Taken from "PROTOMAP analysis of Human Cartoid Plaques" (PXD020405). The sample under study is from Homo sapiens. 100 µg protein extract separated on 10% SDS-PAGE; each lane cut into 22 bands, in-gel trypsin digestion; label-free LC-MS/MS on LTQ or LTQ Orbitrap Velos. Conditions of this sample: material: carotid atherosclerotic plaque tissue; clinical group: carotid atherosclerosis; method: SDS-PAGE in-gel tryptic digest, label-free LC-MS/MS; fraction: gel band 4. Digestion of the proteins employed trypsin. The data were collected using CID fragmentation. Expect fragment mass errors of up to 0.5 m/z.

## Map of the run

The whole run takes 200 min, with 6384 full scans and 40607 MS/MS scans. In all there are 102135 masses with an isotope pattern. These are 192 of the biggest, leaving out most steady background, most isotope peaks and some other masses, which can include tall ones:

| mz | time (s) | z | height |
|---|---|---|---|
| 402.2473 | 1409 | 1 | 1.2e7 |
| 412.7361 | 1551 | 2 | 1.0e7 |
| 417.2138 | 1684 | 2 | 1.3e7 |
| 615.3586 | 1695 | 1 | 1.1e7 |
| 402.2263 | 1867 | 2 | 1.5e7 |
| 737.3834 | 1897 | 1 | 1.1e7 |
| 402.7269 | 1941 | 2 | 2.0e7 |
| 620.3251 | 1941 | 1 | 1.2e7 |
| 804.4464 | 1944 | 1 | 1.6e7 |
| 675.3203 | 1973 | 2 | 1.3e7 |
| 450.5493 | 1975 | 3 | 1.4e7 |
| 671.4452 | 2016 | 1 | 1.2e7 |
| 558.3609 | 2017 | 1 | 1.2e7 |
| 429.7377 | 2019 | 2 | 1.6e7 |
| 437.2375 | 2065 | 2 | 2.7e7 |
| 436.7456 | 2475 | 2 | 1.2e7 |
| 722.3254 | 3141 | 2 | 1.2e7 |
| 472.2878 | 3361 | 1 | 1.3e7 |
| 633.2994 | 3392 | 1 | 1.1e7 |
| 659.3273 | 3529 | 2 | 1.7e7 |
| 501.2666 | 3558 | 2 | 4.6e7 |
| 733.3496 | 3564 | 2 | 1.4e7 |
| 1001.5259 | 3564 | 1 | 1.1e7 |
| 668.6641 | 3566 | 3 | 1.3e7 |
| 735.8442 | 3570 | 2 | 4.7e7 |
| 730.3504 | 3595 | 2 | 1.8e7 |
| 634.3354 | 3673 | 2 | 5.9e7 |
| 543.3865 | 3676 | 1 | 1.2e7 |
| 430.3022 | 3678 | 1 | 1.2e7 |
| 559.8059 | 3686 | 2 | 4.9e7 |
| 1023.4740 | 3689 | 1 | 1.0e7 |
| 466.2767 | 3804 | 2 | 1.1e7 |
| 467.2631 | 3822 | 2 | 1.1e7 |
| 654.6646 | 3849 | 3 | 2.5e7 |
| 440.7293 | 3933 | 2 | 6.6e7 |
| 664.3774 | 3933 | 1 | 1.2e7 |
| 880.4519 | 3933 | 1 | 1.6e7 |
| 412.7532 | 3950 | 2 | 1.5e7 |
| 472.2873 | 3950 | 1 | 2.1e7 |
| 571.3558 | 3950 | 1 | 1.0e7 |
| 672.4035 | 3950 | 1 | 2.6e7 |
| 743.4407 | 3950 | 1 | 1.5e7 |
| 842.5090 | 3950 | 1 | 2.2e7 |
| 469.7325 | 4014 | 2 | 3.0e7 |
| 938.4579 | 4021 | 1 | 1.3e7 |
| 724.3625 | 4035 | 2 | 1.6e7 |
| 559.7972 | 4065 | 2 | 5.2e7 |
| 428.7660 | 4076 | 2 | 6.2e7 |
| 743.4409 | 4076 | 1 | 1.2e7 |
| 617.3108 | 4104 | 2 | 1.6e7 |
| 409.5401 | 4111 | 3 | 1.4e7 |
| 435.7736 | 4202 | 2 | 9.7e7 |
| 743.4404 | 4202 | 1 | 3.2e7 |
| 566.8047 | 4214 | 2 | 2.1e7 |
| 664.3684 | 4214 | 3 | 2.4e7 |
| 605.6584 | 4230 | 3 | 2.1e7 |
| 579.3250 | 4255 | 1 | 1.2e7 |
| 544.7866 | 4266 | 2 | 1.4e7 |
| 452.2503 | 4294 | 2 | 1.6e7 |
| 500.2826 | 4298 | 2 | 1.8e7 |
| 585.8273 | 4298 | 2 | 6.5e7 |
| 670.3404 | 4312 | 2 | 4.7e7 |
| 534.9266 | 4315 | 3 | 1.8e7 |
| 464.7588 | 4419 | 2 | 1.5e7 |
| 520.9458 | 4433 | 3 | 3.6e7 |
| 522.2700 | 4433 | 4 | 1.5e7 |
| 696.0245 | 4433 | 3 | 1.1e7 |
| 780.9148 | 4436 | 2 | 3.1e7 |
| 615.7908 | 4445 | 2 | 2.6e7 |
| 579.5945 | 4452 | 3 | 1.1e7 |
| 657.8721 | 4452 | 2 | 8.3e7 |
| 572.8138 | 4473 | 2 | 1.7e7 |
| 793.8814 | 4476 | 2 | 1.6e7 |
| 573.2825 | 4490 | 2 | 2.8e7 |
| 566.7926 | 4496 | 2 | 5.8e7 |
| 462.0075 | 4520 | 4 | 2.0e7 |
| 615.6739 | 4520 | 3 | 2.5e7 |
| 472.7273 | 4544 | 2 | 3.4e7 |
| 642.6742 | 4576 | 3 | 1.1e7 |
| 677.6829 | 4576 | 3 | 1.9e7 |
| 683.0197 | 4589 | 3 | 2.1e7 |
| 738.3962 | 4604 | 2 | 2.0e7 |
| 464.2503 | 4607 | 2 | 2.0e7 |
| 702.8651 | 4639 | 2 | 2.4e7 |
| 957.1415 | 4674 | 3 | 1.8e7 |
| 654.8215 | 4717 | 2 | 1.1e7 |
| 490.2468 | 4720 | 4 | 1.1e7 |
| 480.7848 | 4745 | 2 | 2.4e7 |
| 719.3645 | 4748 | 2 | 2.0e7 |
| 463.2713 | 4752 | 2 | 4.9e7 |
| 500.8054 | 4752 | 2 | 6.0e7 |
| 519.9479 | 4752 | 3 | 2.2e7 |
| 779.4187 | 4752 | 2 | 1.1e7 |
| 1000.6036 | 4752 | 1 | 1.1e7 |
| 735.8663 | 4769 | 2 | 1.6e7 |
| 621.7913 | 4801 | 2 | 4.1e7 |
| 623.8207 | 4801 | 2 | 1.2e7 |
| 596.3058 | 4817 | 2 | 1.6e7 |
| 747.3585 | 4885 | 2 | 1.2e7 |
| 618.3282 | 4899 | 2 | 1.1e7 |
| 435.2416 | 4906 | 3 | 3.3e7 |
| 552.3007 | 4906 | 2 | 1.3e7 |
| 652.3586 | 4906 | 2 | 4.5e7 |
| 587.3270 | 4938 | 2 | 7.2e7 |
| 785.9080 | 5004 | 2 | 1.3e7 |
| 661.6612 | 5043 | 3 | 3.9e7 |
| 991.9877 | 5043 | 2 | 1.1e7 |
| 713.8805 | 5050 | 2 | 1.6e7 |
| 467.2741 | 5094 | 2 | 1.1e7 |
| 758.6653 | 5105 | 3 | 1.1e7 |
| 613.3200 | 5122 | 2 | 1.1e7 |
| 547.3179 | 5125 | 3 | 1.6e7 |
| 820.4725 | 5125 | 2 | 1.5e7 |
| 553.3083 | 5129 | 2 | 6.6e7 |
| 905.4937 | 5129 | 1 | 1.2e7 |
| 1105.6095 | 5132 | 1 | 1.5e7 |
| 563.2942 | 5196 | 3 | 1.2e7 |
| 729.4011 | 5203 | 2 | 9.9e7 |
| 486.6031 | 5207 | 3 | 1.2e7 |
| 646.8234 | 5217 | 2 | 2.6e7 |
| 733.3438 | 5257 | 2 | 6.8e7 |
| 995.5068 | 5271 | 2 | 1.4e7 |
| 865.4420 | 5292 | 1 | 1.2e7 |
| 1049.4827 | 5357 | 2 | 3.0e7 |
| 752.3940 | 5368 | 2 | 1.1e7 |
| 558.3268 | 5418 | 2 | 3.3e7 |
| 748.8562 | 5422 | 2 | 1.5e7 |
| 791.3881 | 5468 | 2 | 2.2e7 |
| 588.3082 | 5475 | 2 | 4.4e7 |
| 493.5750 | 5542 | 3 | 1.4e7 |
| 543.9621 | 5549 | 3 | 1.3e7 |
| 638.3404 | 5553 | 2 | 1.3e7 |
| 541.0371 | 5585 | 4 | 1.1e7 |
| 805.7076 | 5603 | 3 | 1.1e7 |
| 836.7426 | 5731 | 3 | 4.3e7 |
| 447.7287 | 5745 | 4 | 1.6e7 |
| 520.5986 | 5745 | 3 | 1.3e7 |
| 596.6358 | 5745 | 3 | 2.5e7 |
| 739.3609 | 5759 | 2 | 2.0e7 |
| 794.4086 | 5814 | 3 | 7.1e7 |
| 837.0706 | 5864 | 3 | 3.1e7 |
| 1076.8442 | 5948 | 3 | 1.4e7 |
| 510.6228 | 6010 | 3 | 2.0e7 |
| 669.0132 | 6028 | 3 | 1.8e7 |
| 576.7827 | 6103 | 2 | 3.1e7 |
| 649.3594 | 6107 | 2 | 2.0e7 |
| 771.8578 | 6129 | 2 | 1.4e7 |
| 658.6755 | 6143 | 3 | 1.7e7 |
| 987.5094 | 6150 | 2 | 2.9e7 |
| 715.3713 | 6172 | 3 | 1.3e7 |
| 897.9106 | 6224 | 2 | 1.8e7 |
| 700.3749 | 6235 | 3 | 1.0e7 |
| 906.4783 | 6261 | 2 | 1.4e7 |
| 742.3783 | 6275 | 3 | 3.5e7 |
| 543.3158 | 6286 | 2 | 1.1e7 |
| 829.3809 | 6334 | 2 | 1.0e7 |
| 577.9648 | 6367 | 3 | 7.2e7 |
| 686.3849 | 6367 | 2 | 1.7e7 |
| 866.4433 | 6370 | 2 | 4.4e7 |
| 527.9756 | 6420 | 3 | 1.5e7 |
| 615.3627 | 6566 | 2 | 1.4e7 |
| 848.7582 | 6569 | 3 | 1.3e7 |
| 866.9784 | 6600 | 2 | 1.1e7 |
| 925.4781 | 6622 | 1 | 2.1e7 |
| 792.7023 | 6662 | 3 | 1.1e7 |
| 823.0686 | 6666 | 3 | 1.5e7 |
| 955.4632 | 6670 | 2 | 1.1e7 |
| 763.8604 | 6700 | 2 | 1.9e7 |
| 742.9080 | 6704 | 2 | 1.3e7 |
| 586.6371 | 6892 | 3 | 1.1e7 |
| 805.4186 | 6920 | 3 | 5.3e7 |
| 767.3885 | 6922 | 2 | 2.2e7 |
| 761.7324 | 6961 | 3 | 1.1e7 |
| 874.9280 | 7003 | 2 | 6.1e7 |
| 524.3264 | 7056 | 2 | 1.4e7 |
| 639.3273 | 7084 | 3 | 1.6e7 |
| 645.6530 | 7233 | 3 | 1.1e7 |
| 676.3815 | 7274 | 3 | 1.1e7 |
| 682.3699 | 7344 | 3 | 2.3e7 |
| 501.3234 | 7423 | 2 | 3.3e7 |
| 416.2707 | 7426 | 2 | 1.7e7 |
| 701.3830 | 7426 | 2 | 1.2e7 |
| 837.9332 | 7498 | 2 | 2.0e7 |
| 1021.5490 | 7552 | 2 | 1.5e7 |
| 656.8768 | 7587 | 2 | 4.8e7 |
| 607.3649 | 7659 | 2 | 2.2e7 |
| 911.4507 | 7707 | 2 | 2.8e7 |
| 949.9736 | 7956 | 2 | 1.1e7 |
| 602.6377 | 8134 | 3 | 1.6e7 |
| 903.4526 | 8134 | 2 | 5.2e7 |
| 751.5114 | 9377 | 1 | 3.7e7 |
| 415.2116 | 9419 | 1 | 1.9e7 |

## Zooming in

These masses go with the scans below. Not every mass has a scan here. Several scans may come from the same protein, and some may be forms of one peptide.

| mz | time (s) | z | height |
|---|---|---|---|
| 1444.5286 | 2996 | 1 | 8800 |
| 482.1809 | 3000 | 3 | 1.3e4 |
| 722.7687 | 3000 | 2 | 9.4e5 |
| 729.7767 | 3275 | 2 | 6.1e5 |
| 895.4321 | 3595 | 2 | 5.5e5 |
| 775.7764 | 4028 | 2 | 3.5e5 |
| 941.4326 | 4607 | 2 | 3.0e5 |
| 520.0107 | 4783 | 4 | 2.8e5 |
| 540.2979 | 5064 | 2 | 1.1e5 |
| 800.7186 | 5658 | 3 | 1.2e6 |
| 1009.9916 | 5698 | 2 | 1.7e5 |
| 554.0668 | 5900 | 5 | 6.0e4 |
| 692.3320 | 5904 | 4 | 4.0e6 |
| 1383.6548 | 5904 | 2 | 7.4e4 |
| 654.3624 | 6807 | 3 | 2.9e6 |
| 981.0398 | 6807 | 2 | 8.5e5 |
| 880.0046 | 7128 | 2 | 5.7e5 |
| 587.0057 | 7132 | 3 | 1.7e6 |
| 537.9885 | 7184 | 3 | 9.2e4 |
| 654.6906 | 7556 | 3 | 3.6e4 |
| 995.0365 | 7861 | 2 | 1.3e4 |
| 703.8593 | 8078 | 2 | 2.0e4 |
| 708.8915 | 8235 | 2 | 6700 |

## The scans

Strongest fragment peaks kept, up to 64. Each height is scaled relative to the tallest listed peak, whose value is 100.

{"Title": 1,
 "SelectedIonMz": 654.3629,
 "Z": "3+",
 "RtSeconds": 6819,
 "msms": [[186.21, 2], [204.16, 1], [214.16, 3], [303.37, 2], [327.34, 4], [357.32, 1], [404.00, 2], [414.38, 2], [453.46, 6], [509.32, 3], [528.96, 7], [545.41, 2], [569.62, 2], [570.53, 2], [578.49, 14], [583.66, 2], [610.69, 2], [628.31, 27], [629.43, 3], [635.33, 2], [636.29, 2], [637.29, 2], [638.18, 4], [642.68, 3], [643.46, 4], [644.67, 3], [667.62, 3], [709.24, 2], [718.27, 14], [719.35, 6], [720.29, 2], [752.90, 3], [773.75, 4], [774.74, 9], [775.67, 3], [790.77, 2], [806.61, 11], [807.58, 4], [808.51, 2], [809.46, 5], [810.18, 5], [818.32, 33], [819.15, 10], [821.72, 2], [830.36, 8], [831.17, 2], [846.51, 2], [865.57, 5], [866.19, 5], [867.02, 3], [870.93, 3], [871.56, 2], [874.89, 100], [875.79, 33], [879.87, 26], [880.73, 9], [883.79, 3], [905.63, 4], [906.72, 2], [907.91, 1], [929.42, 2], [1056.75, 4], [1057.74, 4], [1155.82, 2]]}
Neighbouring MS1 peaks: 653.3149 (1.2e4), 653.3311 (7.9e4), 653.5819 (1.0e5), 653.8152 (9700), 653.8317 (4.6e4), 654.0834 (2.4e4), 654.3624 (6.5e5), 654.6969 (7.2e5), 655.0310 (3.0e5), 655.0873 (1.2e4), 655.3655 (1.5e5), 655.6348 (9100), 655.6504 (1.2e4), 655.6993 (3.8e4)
Peak labels:
y3+ +VGK	303.37
y5+ +EL	545.41
y7+ +FN	806.61
y7++	404.00
y8+ +V	905.63
y8++	453.46
y12++	667.62
y13++ +T	718.27
y14++ +L	774.74
y15++ +S	818.32
y16++ +L	874.89
b2+ +NV	214.16
b3+ +L	327.34
b6+ +SLT	628.31
b10+	1056.75
b10++	528.96
b11+ +V	1155.82
b11++	578.49
b14++ +FNE	773.75
b16++ +LV	879.87
b6+ M+1	629.43
y7+ M+1	807.58
y8+ M+1	906.72
Top hit: NVLSLTNKGEVFNELVGK
ID confidence: 99%
Protein: Integrin beta-1 (ITGB1, P05556)

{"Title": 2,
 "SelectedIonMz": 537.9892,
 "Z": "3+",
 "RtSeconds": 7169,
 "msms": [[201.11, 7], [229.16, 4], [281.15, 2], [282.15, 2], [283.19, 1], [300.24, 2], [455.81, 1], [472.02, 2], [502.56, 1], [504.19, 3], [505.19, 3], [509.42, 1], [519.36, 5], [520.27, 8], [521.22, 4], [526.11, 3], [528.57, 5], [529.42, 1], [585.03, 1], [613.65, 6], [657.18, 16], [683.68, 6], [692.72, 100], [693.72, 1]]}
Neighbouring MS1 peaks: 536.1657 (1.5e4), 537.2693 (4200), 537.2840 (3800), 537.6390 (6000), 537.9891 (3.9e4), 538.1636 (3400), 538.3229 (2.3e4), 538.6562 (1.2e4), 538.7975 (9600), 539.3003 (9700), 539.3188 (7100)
Peak labels:
y8++	472.02
y9++ +I	528.57
y11++ +GL	613.65
y12++ +S	657.18
y13++ +A	692.72
b2+ +DI	229.16
b11++	526.11
y9-NH3++	520.27
a2+	201.11
Top hit: DIASGLIGPLIIC(pam)KK
ID confidence: 65%
Protein: Ceruloplasmin (CP, P00450), if the peptide is right

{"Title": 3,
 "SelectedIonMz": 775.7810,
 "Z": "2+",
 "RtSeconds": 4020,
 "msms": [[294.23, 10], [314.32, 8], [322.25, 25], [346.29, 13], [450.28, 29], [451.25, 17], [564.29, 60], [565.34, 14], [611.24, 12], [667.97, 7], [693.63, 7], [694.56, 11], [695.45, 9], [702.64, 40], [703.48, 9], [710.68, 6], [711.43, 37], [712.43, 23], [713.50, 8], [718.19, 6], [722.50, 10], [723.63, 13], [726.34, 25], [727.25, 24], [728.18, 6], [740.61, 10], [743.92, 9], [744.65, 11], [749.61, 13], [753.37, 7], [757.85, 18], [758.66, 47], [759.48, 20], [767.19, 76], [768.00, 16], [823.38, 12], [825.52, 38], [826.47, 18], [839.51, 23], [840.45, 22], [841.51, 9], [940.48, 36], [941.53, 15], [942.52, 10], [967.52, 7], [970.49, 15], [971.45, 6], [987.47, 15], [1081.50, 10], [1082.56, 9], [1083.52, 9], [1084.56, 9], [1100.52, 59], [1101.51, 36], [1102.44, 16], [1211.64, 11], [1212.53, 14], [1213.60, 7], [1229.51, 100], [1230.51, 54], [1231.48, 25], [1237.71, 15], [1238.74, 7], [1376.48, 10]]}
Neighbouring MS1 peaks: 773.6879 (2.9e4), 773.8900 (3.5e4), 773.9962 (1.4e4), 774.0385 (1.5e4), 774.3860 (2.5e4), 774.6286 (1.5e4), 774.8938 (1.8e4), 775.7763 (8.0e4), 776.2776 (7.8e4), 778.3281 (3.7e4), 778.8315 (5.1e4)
Peak labels:
y3+ +C(cam)DR	450.28
y4+ +N	564.29
y5+ +F	711.43
y6+ +N	825.52
y7+ +D	940.48
y8+ +C(cam)	1100.52
y9+ +E	1229.51
y10++ +C(pam)	702.64
b2+ +FC(pam)	322.25
b3+ +E	451.25
b4+ +C(cam)	611.24
b5+ +D	726.34
b7+ +NF	987.47
b10+ +NC(cam)D	1376.48
y9-NH3+	1212.53
b6-NH3+	823.38
b7-NH3+	970.49
a2+	294.23
b8-H2O+ or y8-NH3+	1083.52
precursor-H2O++	767.19
y4+ M+1	565.34
y6+ M+1	826.47
y7+ M+1	941.53
b7-NH3+ M+1	971.45
y9-NH3+ M+1	1213.60
y9+ M+1	1230.51
Top hit: FC(pam)EC(cam)DNFNC(cam)DR
ID confidence: 90%
Protein: Integrin beta-1 (ITGB1, P05556)

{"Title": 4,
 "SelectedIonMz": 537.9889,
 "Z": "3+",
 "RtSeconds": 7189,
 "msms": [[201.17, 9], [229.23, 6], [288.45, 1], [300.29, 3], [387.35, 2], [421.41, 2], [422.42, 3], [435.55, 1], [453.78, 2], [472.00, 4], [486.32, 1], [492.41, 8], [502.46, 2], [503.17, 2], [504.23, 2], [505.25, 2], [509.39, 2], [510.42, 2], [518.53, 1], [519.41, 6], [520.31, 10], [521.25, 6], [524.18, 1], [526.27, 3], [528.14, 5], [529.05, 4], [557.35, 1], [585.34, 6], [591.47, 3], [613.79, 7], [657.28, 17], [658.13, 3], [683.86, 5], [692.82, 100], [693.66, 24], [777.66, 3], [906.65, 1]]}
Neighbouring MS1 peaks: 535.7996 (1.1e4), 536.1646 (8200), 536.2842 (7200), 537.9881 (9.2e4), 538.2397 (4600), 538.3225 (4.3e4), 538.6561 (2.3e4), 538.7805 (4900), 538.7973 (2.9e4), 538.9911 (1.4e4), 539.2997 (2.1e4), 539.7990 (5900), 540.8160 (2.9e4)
Peak labels:
y8++	472.00
y13++	692.82
b2+ +DI	229.23
b3+ +A	300.29
y9-NH3++	520.31
a2+	201.17
y12++ or y5-H2O+	657.28
Top hit: DIASGLIGPLIIC(pam)KK
ID confidence: 35%
Protein: Ceruloplasmin (CP, P00450), if the peptide is right

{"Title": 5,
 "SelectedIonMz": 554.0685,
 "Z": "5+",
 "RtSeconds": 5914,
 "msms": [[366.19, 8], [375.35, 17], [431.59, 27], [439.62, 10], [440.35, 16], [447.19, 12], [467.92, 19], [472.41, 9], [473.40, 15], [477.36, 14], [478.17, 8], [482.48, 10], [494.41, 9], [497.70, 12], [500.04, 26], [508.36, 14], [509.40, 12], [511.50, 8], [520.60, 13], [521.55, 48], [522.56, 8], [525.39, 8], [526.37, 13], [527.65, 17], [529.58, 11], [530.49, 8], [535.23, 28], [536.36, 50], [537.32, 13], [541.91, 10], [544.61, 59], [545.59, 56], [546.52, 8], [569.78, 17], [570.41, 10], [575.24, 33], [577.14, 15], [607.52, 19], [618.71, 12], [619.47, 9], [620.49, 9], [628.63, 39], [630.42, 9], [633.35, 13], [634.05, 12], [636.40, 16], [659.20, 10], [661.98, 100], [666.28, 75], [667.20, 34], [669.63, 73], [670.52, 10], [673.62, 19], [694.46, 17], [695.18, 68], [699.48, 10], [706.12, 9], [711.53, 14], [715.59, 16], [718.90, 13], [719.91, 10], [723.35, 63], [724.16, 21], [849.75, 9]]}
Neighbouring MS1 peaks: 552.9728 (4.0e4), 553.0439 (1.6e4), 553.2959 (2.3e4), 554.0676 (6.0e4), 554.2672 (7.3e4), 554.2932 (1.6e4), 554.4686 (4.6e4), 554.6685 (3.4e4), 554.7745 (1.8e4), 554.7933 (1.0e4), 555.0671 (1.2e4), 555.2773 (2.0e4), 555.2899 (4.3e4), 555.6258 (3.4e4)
Peak labels:
y11++	669.63
y12++ +V	718.90
b8++	375.35
b12++	666.28
b13++ +V	715.59
y4+ or b5+	508.36
y5+ or b7+	636.40
Top hit: VHSPSGALEEC(cam)YVTEIDQDKYAVR
ID confidence: 90%
Protein: Filamin-A (FLNA, P21333)

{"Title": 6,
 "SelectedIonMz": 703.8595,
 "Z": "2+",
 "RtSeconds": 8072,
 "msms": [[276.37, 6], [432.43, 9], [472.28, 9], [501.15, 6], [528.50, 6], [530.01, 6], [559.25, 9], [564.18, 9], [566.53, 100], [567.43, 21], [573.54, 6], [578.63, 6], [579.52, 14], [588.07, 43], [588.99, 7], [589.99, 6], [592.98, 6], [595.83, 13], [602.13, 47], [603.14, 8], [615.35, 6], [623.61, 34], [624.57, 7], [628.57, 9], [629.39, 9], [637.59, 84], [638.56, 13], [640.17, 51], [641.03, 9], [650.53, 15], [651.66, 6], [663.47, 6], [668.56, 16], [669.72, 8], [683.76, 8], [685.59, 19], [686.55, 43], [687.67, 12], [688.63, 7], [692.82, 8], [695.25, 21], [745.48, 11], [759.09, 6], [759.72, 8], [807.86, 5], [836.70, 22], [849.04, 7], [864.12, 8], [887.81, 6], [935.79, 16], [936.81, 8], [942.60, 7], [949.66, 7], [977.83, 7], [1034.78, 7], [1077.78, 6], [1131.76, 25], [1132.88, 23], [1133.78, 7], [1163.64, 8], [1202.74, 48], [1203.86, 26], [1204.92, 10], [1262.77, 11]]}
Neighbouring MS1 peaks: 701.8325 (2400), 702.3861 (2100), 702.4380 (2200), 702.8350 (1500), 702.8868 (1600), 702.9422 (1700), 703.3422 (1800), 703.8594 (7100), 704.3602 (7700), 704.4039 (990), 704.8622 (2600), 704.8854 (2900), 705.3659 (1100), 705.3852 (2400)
Peak labels:
y8+	935.79
y9+ +V	1034.78
y10+ +P	1131.76
y10++	566.53
y11++ +F	640.17
b3+ +GAF	276.37
b5+ +PV	472.28
b6+ +S	559.25
b9+ +FVH	942.60
b11+ +FI	1202.74
b12++ +A	637.59
b11++ or y5+	602.13
precursor-H2O++	695.25
y8+ M+1	936.81
b11+ M+1	1203.86
Top hit: GAFPVSFVHFIAD
ID confidence: 99%
Protein: Arf-GAP with SH3 domain, ANK repeat and PH domain-containing protein 2 (ASAP2, O43150)

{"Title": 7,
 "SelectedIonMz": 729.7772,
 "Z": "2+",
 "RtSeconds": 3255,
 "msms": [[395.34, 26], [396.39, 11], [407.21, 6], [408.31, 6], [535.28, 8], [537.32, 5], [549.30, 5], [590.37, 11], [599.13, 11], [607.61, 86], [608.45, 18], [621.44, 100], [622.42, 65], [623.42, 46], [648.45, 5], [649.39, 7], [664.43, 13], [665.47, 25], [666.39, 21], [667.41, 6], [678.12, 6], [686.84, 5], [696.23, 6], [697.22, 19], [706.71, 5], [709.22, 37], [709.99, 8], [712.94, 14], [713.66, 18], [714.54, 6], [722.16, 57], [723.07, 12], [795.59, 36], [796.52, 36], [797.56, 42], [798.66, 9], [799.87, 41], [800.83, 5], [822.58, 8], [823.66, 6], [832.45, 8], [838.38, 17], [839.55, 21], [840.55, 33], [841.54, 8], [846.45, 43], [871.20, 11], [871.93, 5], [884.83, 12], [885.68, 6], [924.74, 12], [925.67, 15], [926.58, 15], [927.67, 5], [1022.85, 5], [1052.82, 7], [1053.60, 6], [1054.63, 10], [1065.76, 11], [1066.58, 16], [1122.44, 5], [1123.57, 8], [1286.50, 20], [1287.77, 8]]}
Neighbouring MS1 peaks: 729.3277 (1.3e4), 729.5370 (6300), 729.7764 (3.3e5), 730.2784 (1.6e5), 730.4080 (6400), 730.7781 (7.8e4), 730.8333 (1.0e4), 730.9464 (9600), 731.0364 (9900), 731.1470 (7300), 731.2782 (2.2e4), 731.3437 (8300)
Peak labels:
y3+ +GYR	395.34
y5+ +PE	621.44
y6+ +C(pam)	795.59
y7+ +E	924.74
b3+ +MDC(cam)	407.21
b4+ +Q	535.28
b6+ +EC(pam)	838.38
b5+ or y10++	664.43
Top hit: MDC(cam)QEC(pam)PEGYR
ID confidence: 40%
Protein: Filamin-A (FLNA, P21333), if the peptide is right

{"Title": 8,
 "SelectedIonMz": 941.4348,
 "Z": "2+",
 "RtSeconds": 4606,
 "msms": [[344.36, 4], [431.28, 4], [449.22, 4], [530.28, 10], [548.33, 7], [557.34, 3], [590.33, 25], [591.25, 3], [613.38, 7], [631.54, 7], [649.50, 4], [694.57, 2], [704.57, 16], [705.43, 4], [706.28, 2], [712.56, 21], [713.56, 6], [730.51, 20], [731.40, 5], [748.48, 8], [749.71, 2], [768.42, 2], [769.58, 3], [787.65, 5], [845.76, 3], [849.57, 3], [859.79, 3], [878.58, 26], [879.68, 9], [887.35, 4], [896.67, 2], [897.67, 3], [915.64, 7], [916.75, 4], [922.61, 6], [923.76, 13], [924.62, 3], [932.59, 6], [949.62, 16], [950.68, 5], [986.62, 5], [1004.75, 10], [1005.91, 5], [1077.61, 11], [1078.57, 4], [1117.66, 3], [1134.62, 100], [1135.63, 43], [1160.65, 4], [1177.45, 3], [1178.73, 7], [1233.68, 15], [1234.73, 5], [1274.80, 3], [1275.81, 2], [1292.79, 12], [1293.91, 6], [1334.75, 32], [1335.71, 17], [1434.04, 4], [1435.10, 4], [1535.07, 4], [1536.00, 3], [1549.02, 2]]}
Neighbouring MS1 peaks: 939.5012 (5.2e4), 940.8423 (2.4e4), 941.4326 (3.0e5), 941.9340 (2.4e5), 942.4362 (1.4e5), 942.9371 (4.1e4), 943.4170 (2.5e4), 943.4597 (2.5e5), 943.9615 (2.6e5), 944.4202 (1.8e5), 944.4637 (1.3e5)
Peak labels:
y5+	590.33
y6+ +N	704.57
y7+ +C(pam)	878.58
y8+ +A	949.62
y9+ +Q	1077.61
y10+ +G	1134.62
y11+ +V	1233.68
y12+ +T	1334.75
y15++ +YTV	849.57
b4+	449.22
b5+ +V	548.33
b6+ +T	649.50
b7+ +V	748.48
b10+ +GQA	1004.75
b11+ +C(pam)	1178.73
b12+ +N	1292.79
y10-NH3+	1117.66
b4-H2O+	431.28
b5-H2O+	530.28
b6-H2O+	631.54
b7-H2O+	730.51
b8-H2O+	787.65
b9-H2O+	915.64
b10-H2O+	986.62
b11-H2O+	1160.65
b12-H2O+	1274.80
y5+ M+1	591.25
y6+ M+1	705.43
b7-H2O+ M+1	731.40
y7+ M+1	879.68
b9-H2O+ M+1	916.75
y8+ M+1	950.68
b10+ M+1	1005.91
y9+ M+1	1078.57
y10+ M+1	1135.63
y11+ M+1	1234.73
b12+ M+1	1293.91
y12+ M+1	1335.71
Top hit: SPYTVTVGQAC(pam)NPSAC(cam)R
ID confidence: 90%
Protein: Filamin-A (FLNA, P21333)

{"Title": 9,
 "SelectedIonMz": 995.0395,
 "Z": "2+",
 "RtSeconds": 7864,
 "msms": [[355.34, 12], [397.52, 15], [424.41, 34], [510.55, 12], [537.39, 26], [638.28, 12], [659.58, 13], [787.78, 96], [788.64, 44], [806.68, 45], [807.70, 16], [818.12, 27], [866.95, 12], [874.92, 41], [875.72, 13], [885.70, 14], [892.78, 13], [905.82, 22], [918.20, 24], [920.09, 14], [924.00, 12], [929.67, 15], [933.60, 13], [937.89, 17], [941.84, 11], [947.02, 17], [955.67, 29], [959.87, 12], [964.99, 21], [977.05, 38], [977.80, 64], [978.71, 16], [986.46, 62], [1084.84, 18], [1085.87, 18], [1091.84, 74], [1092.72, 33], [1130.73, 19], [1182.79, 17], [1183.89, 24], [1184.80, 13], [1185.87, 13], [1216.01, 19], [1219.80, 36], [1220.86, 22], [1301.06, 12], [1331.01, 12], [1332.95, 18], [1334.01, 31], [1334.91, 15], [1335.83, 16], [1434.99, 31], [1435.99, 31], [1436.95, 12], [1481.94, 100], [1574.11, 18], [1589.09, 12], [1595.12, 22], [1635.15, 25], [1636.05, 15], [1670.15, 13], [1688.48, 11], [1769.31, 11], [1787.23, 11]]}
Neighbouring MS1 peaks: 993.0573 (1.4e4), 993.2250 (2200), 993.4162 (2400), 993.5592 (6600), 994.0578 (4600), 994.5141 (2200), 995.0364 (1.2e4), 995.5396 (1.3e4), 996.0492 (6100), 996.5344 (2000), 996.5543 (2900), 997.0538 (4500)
Against scan 1, this peptide measures about 28.00 Da heavier. Shared peaks include that scan's y7+, y8+, y15++ and y16++. Moved by the same mass, divided by the ion's charge: that scan's b3+ to 355.34, b10+ to 1084.84, b11+ to 1183.89, b14++ to 787.78.
Peak labels:
y6+	659.58
y7+ +F	806.68
y8+ +V	905.82
y10+ +GE	1091.84
y11+ +K	1219.80
y12+ +N	1334.01
y13+ +T	1434.99
y15+ +SL	1635.15
y15++	818.12
y16++ +L	874.92
b3+ +(fo)-NVL	355.34
b9+	955.67
b10+ +E	1084.84
b11+ +V	1183.89
b12+ +F	1331.01
b14+ +NE	1574.11
b14++	787.78
b4-H2O+	424.41
b15-NH3+	1670.15
precursor-H2O++	986.46
y7+ M+1	807.70
y10+ M+1	1092.72
b11+ M+1	1184.80
y11+ M+1	1220.86
y12+ M+1	1334.91
y13+ M+1	1435.99
y15+ M+1	1636.05
Top hit: (fo)-NVLSLTNKGEVFNELVGK
ID confidence: 80%
Protein: Integrin beta-1 (ITGB1, P05556), if the peptide is right

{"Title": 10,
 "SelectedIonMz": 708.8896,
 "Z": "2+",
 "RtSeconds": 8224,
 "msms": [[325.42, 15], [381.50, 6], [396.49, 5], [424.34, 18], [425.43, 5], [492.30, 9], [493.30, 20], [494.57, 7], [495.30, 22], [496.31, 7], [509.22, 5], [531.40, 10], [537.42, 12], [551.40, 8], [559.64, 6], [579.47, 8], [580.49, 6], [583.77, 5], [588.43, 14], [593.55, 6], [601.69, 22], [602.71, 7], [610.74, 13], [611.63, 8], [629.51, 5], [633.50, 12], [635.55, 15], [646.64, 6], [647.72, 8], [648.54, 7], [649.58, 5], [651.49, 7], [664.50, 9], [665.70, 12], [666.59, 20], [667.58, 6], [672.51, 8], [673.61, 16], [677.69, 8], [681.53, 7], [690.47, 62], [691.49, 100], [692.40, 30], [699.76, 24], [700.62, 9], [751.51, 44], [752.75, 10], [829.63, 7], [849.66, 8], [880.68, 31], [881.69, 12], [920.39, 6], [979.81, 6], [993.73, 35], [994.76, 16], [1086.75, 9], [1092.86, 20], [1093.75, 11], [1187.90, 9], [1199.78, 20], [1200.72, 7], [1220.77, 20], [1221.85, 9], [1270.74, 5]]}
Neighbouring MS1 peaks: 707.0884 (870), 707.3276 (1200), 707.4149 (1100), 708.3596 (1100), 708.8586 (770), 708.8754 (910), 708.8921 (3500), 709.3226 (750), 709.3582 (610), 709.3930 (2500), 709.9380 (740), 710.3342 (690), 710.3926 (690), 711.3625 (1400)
Peak labels:
y5+	531.40
y6+ +G	588.43
y7+ +Y	751.51
y8+ +E	880.68
y9+ +L	993.73
y10+ +V	1092.86
y11+ +Q	1220.77
b3+ +PVQ	325.42
b4+ +V	424.34
b5+ +L	537.42
b6+ +E	666.59
b7+ +Y	829.63
b10+ +GEA	1086.75
b11+ +I	1199.78
b12+ +A	1270.74
a4+	396.49
b4+ M+1	425.43
b6+ M+1	667.58
y8+ M+1	881.69
y9+ M+1	994.76
y10+ M+1	1093.75
b11+ M+1	1200.72
y11+ M+1	1221.85
Top hit: PVQVLEYGEAIAK
ID confidence: 99%
Protein: Sorbin and SH3 domain-containing protein 1 (SORBS1, Q9BX66)

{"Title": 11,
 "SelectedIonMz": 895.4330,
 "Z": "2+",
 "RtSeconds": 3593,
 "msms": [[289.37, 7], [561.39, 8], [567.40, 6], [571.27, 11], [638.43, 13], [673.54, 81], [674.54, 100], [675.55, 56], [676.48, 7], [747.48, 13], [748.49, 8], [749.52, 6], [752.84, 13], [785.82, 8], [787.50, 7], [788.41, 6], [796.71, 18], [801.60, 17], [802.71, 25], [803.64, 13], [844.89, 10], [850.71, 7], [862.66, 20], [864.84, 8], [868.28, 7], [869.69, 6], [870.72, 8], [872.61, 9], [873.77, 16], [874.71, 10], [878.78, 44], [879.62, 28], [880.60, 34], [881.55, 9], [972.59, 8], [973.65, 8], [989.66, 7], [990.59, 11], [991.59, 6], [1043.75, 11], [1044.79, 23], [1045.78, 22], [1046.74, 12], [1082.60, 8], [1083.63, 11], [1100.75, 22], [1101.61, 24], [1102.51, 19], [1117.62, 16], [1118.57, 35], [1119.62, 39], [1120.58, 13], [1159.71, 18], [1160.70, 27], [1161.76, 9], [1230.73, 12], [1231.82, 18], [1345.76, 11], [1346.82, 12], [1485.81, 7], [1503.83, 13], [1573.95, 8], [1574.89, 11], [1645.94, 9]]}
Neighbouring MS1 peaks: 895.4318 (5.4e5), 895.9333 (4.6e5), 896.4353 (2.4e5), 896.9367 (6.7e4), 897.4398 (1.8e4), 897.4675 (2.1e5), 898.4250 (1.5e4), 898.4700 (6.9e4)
Peak labels:
y3+ +AAK	289.37
y7+	673.54
y8+ +Q	801.60
y9+ +A	872.61
y11+ +GN	1043.75
b6+	561.39
b8+ +AN(deam)	747.48
b11+ +GNA	989.66
b12+ +Q	1117.62
y16-NH3+	1485.81
b9-NH3+	787.50
b11-NH3+	972.59
Top hit: LSSSADAN(deam)GNAQPSSLAAK
ID confidence: 70%
Protein: Sorbin and SH3 domain-containing protein 1 (SORBS1, Q9BX66), if the peptide is right

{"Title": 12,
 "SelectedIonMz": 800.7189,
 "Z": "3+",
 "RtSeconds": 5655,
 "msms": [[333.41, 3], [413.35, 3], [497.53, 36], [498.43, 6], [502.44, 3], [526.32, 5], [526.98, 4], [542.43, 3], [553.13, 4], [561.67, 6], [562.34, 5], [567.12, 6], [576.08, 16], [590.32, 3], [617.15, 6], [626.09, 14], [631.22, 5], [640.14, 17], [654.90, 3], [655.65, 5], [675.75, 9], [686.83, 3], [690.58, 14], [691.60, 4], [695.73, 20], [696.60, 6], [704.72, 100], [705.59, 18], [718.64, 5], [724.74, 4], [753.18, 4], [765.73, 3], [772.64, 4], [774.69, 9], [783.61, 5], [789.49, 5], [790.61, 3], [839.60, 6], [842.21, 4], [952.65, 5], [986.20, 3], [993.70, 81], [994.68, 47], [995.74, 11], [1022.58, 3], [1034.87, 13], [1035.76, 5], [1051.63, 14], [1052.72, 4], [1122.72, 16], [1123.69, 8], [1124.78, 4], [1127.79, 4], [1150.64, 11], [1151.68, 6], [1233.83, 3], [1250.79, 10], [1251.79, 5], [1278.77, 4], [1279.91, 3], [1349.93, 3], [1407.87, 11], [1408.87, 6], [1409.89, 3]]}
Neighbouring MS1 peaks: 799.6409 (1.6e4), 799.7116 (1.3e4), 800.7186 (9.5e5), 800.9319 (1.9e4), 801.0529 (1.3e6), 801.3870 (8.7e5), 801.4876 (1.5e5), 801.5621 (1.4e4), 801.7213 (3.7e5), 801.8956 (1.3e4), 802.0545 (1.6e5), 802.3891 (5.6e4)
Peak labels:
y3+ +SVK	333.41
y7+	839.60
y9+ +PG	993.70
y9++	497.53
y10+ +E	1122.72
y11+ +Q	1250.79
y11++	626.09
y12+ +V	1349.93
y12++	675.75
y15++ +AYV	842.21
b5+	562.34
b7+ +GV	718.64
b8+ +A	789.49
b9+ +Y	952.65
b10+ +V	1051.63
b11+ +V	1150.64
b11++	576.08
b12+ +Q	1278.77
b12++	640.14
b13+ +E	1407.87
b13++	704.72
b14++ +P	753.18
b13-H2O++	695.73
a7+	690.58
b19++ or y19-H2O++	1034.87
b8+ M+1	790.61
y9+ M+1	994.68
b10+ M+1	1052.72
y10+ M+1	1123.69
b11+ M+1	1151.68
y11+ M+1	1251.79
b12+ M+1	1279.91
b13+ M+1	1408.87
Top hit: KD(me)GSC(cam)GVAYVVQEPGDYEVSVK
ID confidence: 70%
Competing matches: K(me)DGSC(cam)GVAYVVQEPGDYEVSVK [20%]
Protein: Filamin-A (FLNA, P21333)

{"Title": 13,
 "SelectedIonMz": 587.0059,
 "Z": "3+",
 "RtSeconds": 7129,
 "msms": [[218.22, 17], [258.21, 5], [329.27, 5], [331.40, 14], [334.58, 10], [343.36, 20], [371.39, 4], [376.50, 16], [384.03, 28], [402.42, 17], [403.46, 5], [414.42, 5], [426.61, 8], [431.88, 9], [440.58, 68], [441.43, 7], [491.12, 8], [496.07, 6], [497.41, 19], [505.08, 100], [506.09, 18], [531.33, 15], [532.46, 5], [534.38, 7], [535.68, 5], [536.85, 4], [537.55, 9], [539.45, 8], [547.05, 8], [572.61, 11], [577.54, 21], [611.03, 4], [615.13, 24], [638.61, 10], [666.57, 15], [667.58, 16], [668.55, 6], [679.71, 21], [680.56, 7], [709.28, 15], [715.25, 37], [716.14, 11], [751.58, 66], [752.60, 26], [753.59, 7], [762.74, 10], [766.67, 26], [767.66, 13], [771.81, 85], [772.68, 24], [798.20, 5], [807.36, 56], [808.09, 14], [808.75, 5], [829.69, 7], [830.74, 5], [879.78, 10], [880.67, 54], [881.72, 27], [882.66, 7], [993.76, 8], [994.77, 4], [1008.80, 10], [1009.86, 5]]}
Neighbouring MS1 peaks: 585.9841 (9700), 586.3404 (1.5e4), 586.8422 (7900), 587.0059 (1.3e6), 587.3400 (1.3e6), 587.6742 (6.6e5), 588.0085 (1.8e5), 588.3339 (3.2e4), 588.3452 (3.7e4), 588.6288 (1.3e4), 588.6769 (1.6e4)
Relative to scan 10, this peptide measures about 342.23 Da heavier. Shared peaks include scan 10's y5+, y7+, y8+ and y9+. Moved by the same mass: that scan's b3+ to 667.58 (b6+ here), b4+ to 766.67 (b7+ here), b5+ to 879.78 (b8+ here), b6+ to 1008.80 (b9+ here).
Peak labels:
y2+ +AK	218.22
y3+ +I	331.40
y4+ +A	402.42
y5+ +E	531.33
y7+ +YG	751.58
y7++	376.50
y8+ +E	880.67
y9+ +L	993.76
y9++	497.41
y10++ +V	547.05
y11++ +Q	611.03
y13++ +PV	709.28
b3+ +KLT	343.36
b5+ +PV	539.45
b6+ +Q	667.58
b6++	334.58
b7+ +V	766.67
b7++	384.03
b8+ +L	879.78
b9+ +E	1008.80
b9++	505.08
b11++ +YG	615.13
b12++ +E	679.71
b13++ +A	715.25
b14++ +I	771.81
b15++ +A	807.36
b9-H2O++	496.07
b10-H2O++	577.54
b14-H2O++	762.74
b15-H2O++	798.20
b8++ or b4+	440.58
y4+ M+1	403.46
y5+ M+1	532.46
b6+ M+1	668.55
y7+ M+1	752.60
b7+ M+1	767.66
y8+ M+1	881.72
y9+ M+1	994.77
b9+ M+1	1009.86
Top hit: KLTPVQVLEYGEAIAK
ID confidence: 99%
Protein: Sorbin and SH3 domain-containing protein 1 (SORBS1, Q9BX66)

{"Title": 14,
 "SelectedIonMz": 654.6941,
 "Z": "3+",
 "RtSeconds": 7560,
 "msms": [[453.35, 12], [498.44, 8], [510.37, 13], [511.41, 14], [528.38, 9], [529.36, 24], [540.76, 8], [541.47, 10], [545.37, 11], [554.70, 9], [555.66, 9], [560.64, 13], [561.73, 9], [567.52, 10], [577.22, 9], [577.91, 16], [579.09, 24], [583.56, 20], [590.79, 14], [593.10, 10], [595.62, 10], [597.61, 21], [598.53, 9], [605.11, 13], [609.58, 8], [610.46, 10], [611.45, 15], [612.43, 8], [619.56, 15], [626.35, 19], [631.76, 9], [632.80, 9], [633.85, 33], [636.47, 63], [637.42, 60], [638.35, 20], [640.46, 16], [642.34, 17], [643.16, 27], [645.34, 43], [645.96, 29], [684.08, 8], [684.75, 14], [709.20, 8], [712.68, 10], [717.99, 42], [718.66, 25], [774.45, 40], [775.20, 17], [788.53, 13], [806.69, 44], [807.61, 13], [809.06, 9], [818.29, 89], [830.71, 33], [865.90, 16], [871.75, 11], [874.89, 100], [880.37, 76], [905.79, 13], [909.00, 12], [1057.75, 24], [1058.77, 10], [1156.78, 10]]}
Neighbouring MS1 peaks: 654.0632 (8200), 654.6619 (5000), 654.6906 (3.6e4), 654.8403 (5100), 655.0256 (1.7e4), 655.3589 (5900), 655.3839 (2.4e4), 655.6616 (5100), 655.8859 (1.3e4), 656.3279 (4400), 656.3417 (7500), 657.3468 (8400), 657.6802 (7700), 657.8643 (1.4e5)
Compared with scan 1, this peptide measures about 0.99 Da heavier. The peaks in common include that scan's b10++, y5+, y7+, y13++, y15++ and y16++.
Peak labels:
y5+	545.37
y7+ +FN	806.69
y11++	610.46
y13++ +TN	717.99
y15++ +SL	818.29
y16++ +L	874.89
b5+	528.38
b10++	529.36
b11++ +V	579.09
b15++	830.71
b16++ +V	880.37
y7+ M+1	807.61
Top hit: N(deam)VLSLTNKGEVFNELVGK
ID confidence: 70%
Protein: Integrin beta-1 (ITGB1, P05556), if the peptide is right

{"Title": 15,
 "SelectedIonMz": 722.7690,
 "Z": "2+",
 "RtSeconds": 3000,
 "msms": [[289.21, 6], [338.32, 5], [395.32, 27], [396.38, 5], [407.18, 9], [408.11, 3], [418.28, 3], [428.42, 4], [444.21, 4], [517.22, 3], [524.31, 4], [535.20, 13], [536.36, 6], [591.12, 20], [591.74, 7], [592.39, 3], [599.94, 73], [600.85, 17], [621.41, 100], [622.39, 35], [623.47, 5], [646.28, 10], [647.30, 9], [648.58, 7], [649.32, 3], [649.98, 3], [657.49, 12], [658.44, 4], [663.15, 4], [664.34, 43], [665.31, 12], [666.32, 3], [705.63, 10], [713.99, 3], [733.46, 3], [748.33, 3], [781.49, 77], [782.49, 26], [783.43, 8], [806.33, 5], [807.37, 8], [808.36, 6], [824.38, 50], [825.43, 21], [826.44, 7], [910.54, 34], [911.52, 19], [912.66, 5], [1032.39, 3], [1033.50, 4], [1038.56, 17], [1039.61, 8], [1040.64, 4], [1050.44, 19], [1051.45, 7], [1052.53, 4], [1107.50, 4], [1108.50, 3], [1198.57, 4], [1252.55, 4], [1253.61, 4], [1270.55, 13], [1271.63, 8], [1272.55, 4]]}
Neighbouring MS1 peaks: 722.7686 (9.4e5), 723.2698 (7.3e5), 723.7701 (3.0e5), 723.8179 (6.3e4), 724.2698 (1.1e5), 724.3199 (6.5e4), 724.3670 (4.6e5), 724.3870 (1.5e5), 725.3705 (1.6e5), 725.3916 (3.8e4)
Peak labels:
y2+ +YR	338.32
y3+ +G	395.32
y4+ +E	524.31
y5+ +P	621.41
y6+ +C(cam)	781.49
y7+ +E	910.54
y8+ +Q	1038.56
y9+ +C(cam)	1198.57
y9++	599.94
y10++ +D	657.49
b3+ +MDC(cam)	407.18
b4+ +Q	535.20
b5+ +E	664.34
b6+ +C(cam)	824.38
b8+ +PE	1050.44
b9+ +G	1107.50
b10+ +Y	1270.55
b4-H2O+	517.22
b5-H2O+	646.28
b6-H2O+	806.33
b6-NH3+	807.37
b8-H2O+	1032.39
b8-NH3+	1033.50
b10-H2O+	1252.55
precursor-H2O++	713.99
y3+ M+1	396.38
b3+ M+1	408.11
b4+ M+1	536.36
y5+ M+1	622.39
b5+ M+1	665.31
y6+ M+1	782.49
b6+ M+1	825.43
y7+ M+1	911.52
y8+ M+1	1039.61
b8+ M+1	1051.45
b9+ M+1	1108.50
b10+ M+1	1271.63
Top hit: MDC(cam)QEC(cam)PEGYR
ID confidence: 99%
Protein: Filamin-A (FLNA, P21333)

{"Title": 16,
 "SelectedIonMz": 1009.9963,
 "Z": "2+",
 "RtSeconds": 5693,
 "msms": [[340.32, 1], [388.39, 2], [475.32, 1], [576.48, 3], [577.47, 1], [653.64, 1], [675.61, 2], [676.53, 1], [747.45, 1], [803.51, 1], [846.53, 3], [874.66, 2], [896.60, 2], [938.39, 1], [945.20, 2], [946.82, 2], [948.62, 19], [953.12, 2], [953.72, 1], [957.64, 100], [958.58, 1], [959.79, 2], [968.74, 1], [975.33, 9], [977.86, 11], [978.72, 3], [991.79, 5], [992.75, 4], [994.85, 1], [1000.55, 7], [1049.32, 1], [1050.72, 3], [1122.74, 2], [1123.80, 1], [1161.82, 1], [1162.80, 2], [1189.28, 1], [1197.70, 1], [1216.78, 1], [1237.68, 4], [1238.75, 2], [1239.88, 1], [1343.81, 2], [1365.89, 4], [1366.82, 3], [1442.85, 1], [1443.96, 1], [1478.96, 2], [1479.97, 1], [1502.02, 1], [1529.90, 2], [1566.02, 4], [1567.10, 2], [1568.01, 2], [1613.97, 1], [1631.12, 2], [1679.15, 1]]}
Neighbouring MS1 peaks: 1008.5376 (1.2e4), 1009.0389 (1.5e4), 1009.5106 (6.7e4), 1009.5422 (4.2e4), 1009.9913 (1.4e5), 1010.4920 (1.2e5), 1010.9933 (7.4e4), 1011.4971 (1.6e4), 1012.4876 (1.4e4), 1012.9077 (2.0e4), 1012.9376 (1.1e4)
Peak labels:
y6+	576.48
y7+ +V	675.61
y10+ +TAQ	975.33
y11+ +M(ox)	1122.74
y12+ +D	1237.68
y13+ +Q	1365.89
y14+ +I	1478.96
y15+ +S	1566.02
y18++ +PEI	953.12
b8+	896.60
b12+	1343.81
y10-H2O+	957.64
precursor-H2O++	1000.55
y6+ M+1	577.47
y7+ M+1	676.53
y11+ M+1	1123.80
y12+ M+1	1238.75
y13+ M+1	1366.82
y14+ M+1	1479.97
y15+ M+1	1567.10
Top hit: IPEISIQDM(ox)TAQVTSPSGK with an M+1 precursor
ID confidence: 90%
Protein: Filamin-A (FLNA, P21333)

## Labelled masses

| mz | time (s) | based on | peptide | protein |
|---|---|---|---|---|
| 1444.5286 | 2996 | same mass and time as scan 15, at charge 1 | MDC(cam)QEC(cam)PEGYR | FLNA |
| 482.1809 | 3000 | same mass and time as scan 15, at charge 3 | MDC(cam)QEC(cam)PEGYR | FLNA |
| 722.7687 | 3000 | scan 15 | MDC(cam)QEC(cam)PEGYR | FLNA |
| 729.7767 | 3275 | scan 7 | MDC(cam)QEC(pam)PEGYR (only a guess) | FLNA, if the peptide is right |
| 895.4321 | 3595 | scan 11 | LSSSADAN(deam)GNAQPSSLAAK (uncertain) | SORBS1, if the peptide is right |
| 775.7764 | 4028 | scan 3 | FC(pam)EC(cam)DNFNC(cam)DR | ITGB1 |
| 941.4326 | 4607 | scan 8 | SPYTVTVGQAC(pam)NPSAC(cam)R | FLNA |
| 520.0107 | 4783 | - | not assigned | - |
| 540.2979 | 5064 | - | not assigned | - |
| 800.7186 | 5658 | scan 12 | KD(me)GSC(cam)GVAYVVQEPGDYEVSVK (site uncertain) | FLNA |
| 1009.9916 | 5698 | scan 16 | IPEISIQDM(ox)TAQVTSPSGK with an M+1 precursor | FLNA |
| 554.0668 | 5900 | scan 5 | VHSPSGALEEC(cam)YVTEIDQDKYAVR | FLNA |
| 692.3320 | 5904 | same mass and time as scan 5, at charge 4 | VHSPSGALEEC(cam)YVTEIDQDKYAVR | FLNA |
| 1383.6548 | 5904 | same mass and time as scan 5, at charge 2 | VHSPSGALEEC(cam)YVTEIDQDKYAVR | FLNA |
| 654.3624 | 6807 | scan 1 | NVLSLTNKGEVFNELVGK | ITGB1 |
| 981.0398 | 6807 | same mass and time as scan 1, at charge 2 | NVLSLTNKGEVFNELVGK | ITGB1 |
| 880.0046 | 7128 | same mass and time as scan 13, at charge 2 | KLTPVQVLEYGEAIAK | SORBS1 |
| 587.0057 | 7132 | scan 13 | KLTPVQVLEYGEAIAK | SORBS1 |
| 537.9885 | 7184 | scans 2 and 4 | DIASGLIGPLIIC(pam)KK (uncertain) | CP, if the peptide is right |
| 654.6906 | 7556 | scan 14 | N(deam)VLSLTNKGEVFNELVGK (uncertain) | ITGB1, if the peptide is right |
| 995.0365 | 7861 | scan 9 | (fo)-NVLSLTNKGEVFNELVGK (uncertain) | ITGB1, if the peptide is right |
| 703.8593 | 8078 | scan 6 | GAFPVSFVHFIAD | ASAP2 |
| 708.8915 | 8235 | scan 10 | PVQVLEYGEAIAK | SORBS1 |

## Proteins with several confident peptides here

- Scans 1 and 3: 2 peptides of Integrin beta-1 (ITGB1, P05556). These scans cover residues 221-238 and 552-562 of its 798 residues. Scans 9 and 14 may belong here too.
- Scans 5, 8, 12, 15 and 16: 5 peptides of Filamin-A (FLNA, P21333). These scans cover residues 468-484, 2166-2184, 2289-2310, 2368-2391 and 2474-2484 of its 2647 residues. Scan 7 may belong here too.
- Scans 10 and 13: 2 peptides of Sorbin and SH3 domain-containing protein 1 (SORBS1, Q9BX66). These scans cover residues 860-875 of its 1292 residues. Scan 11 may belong here too.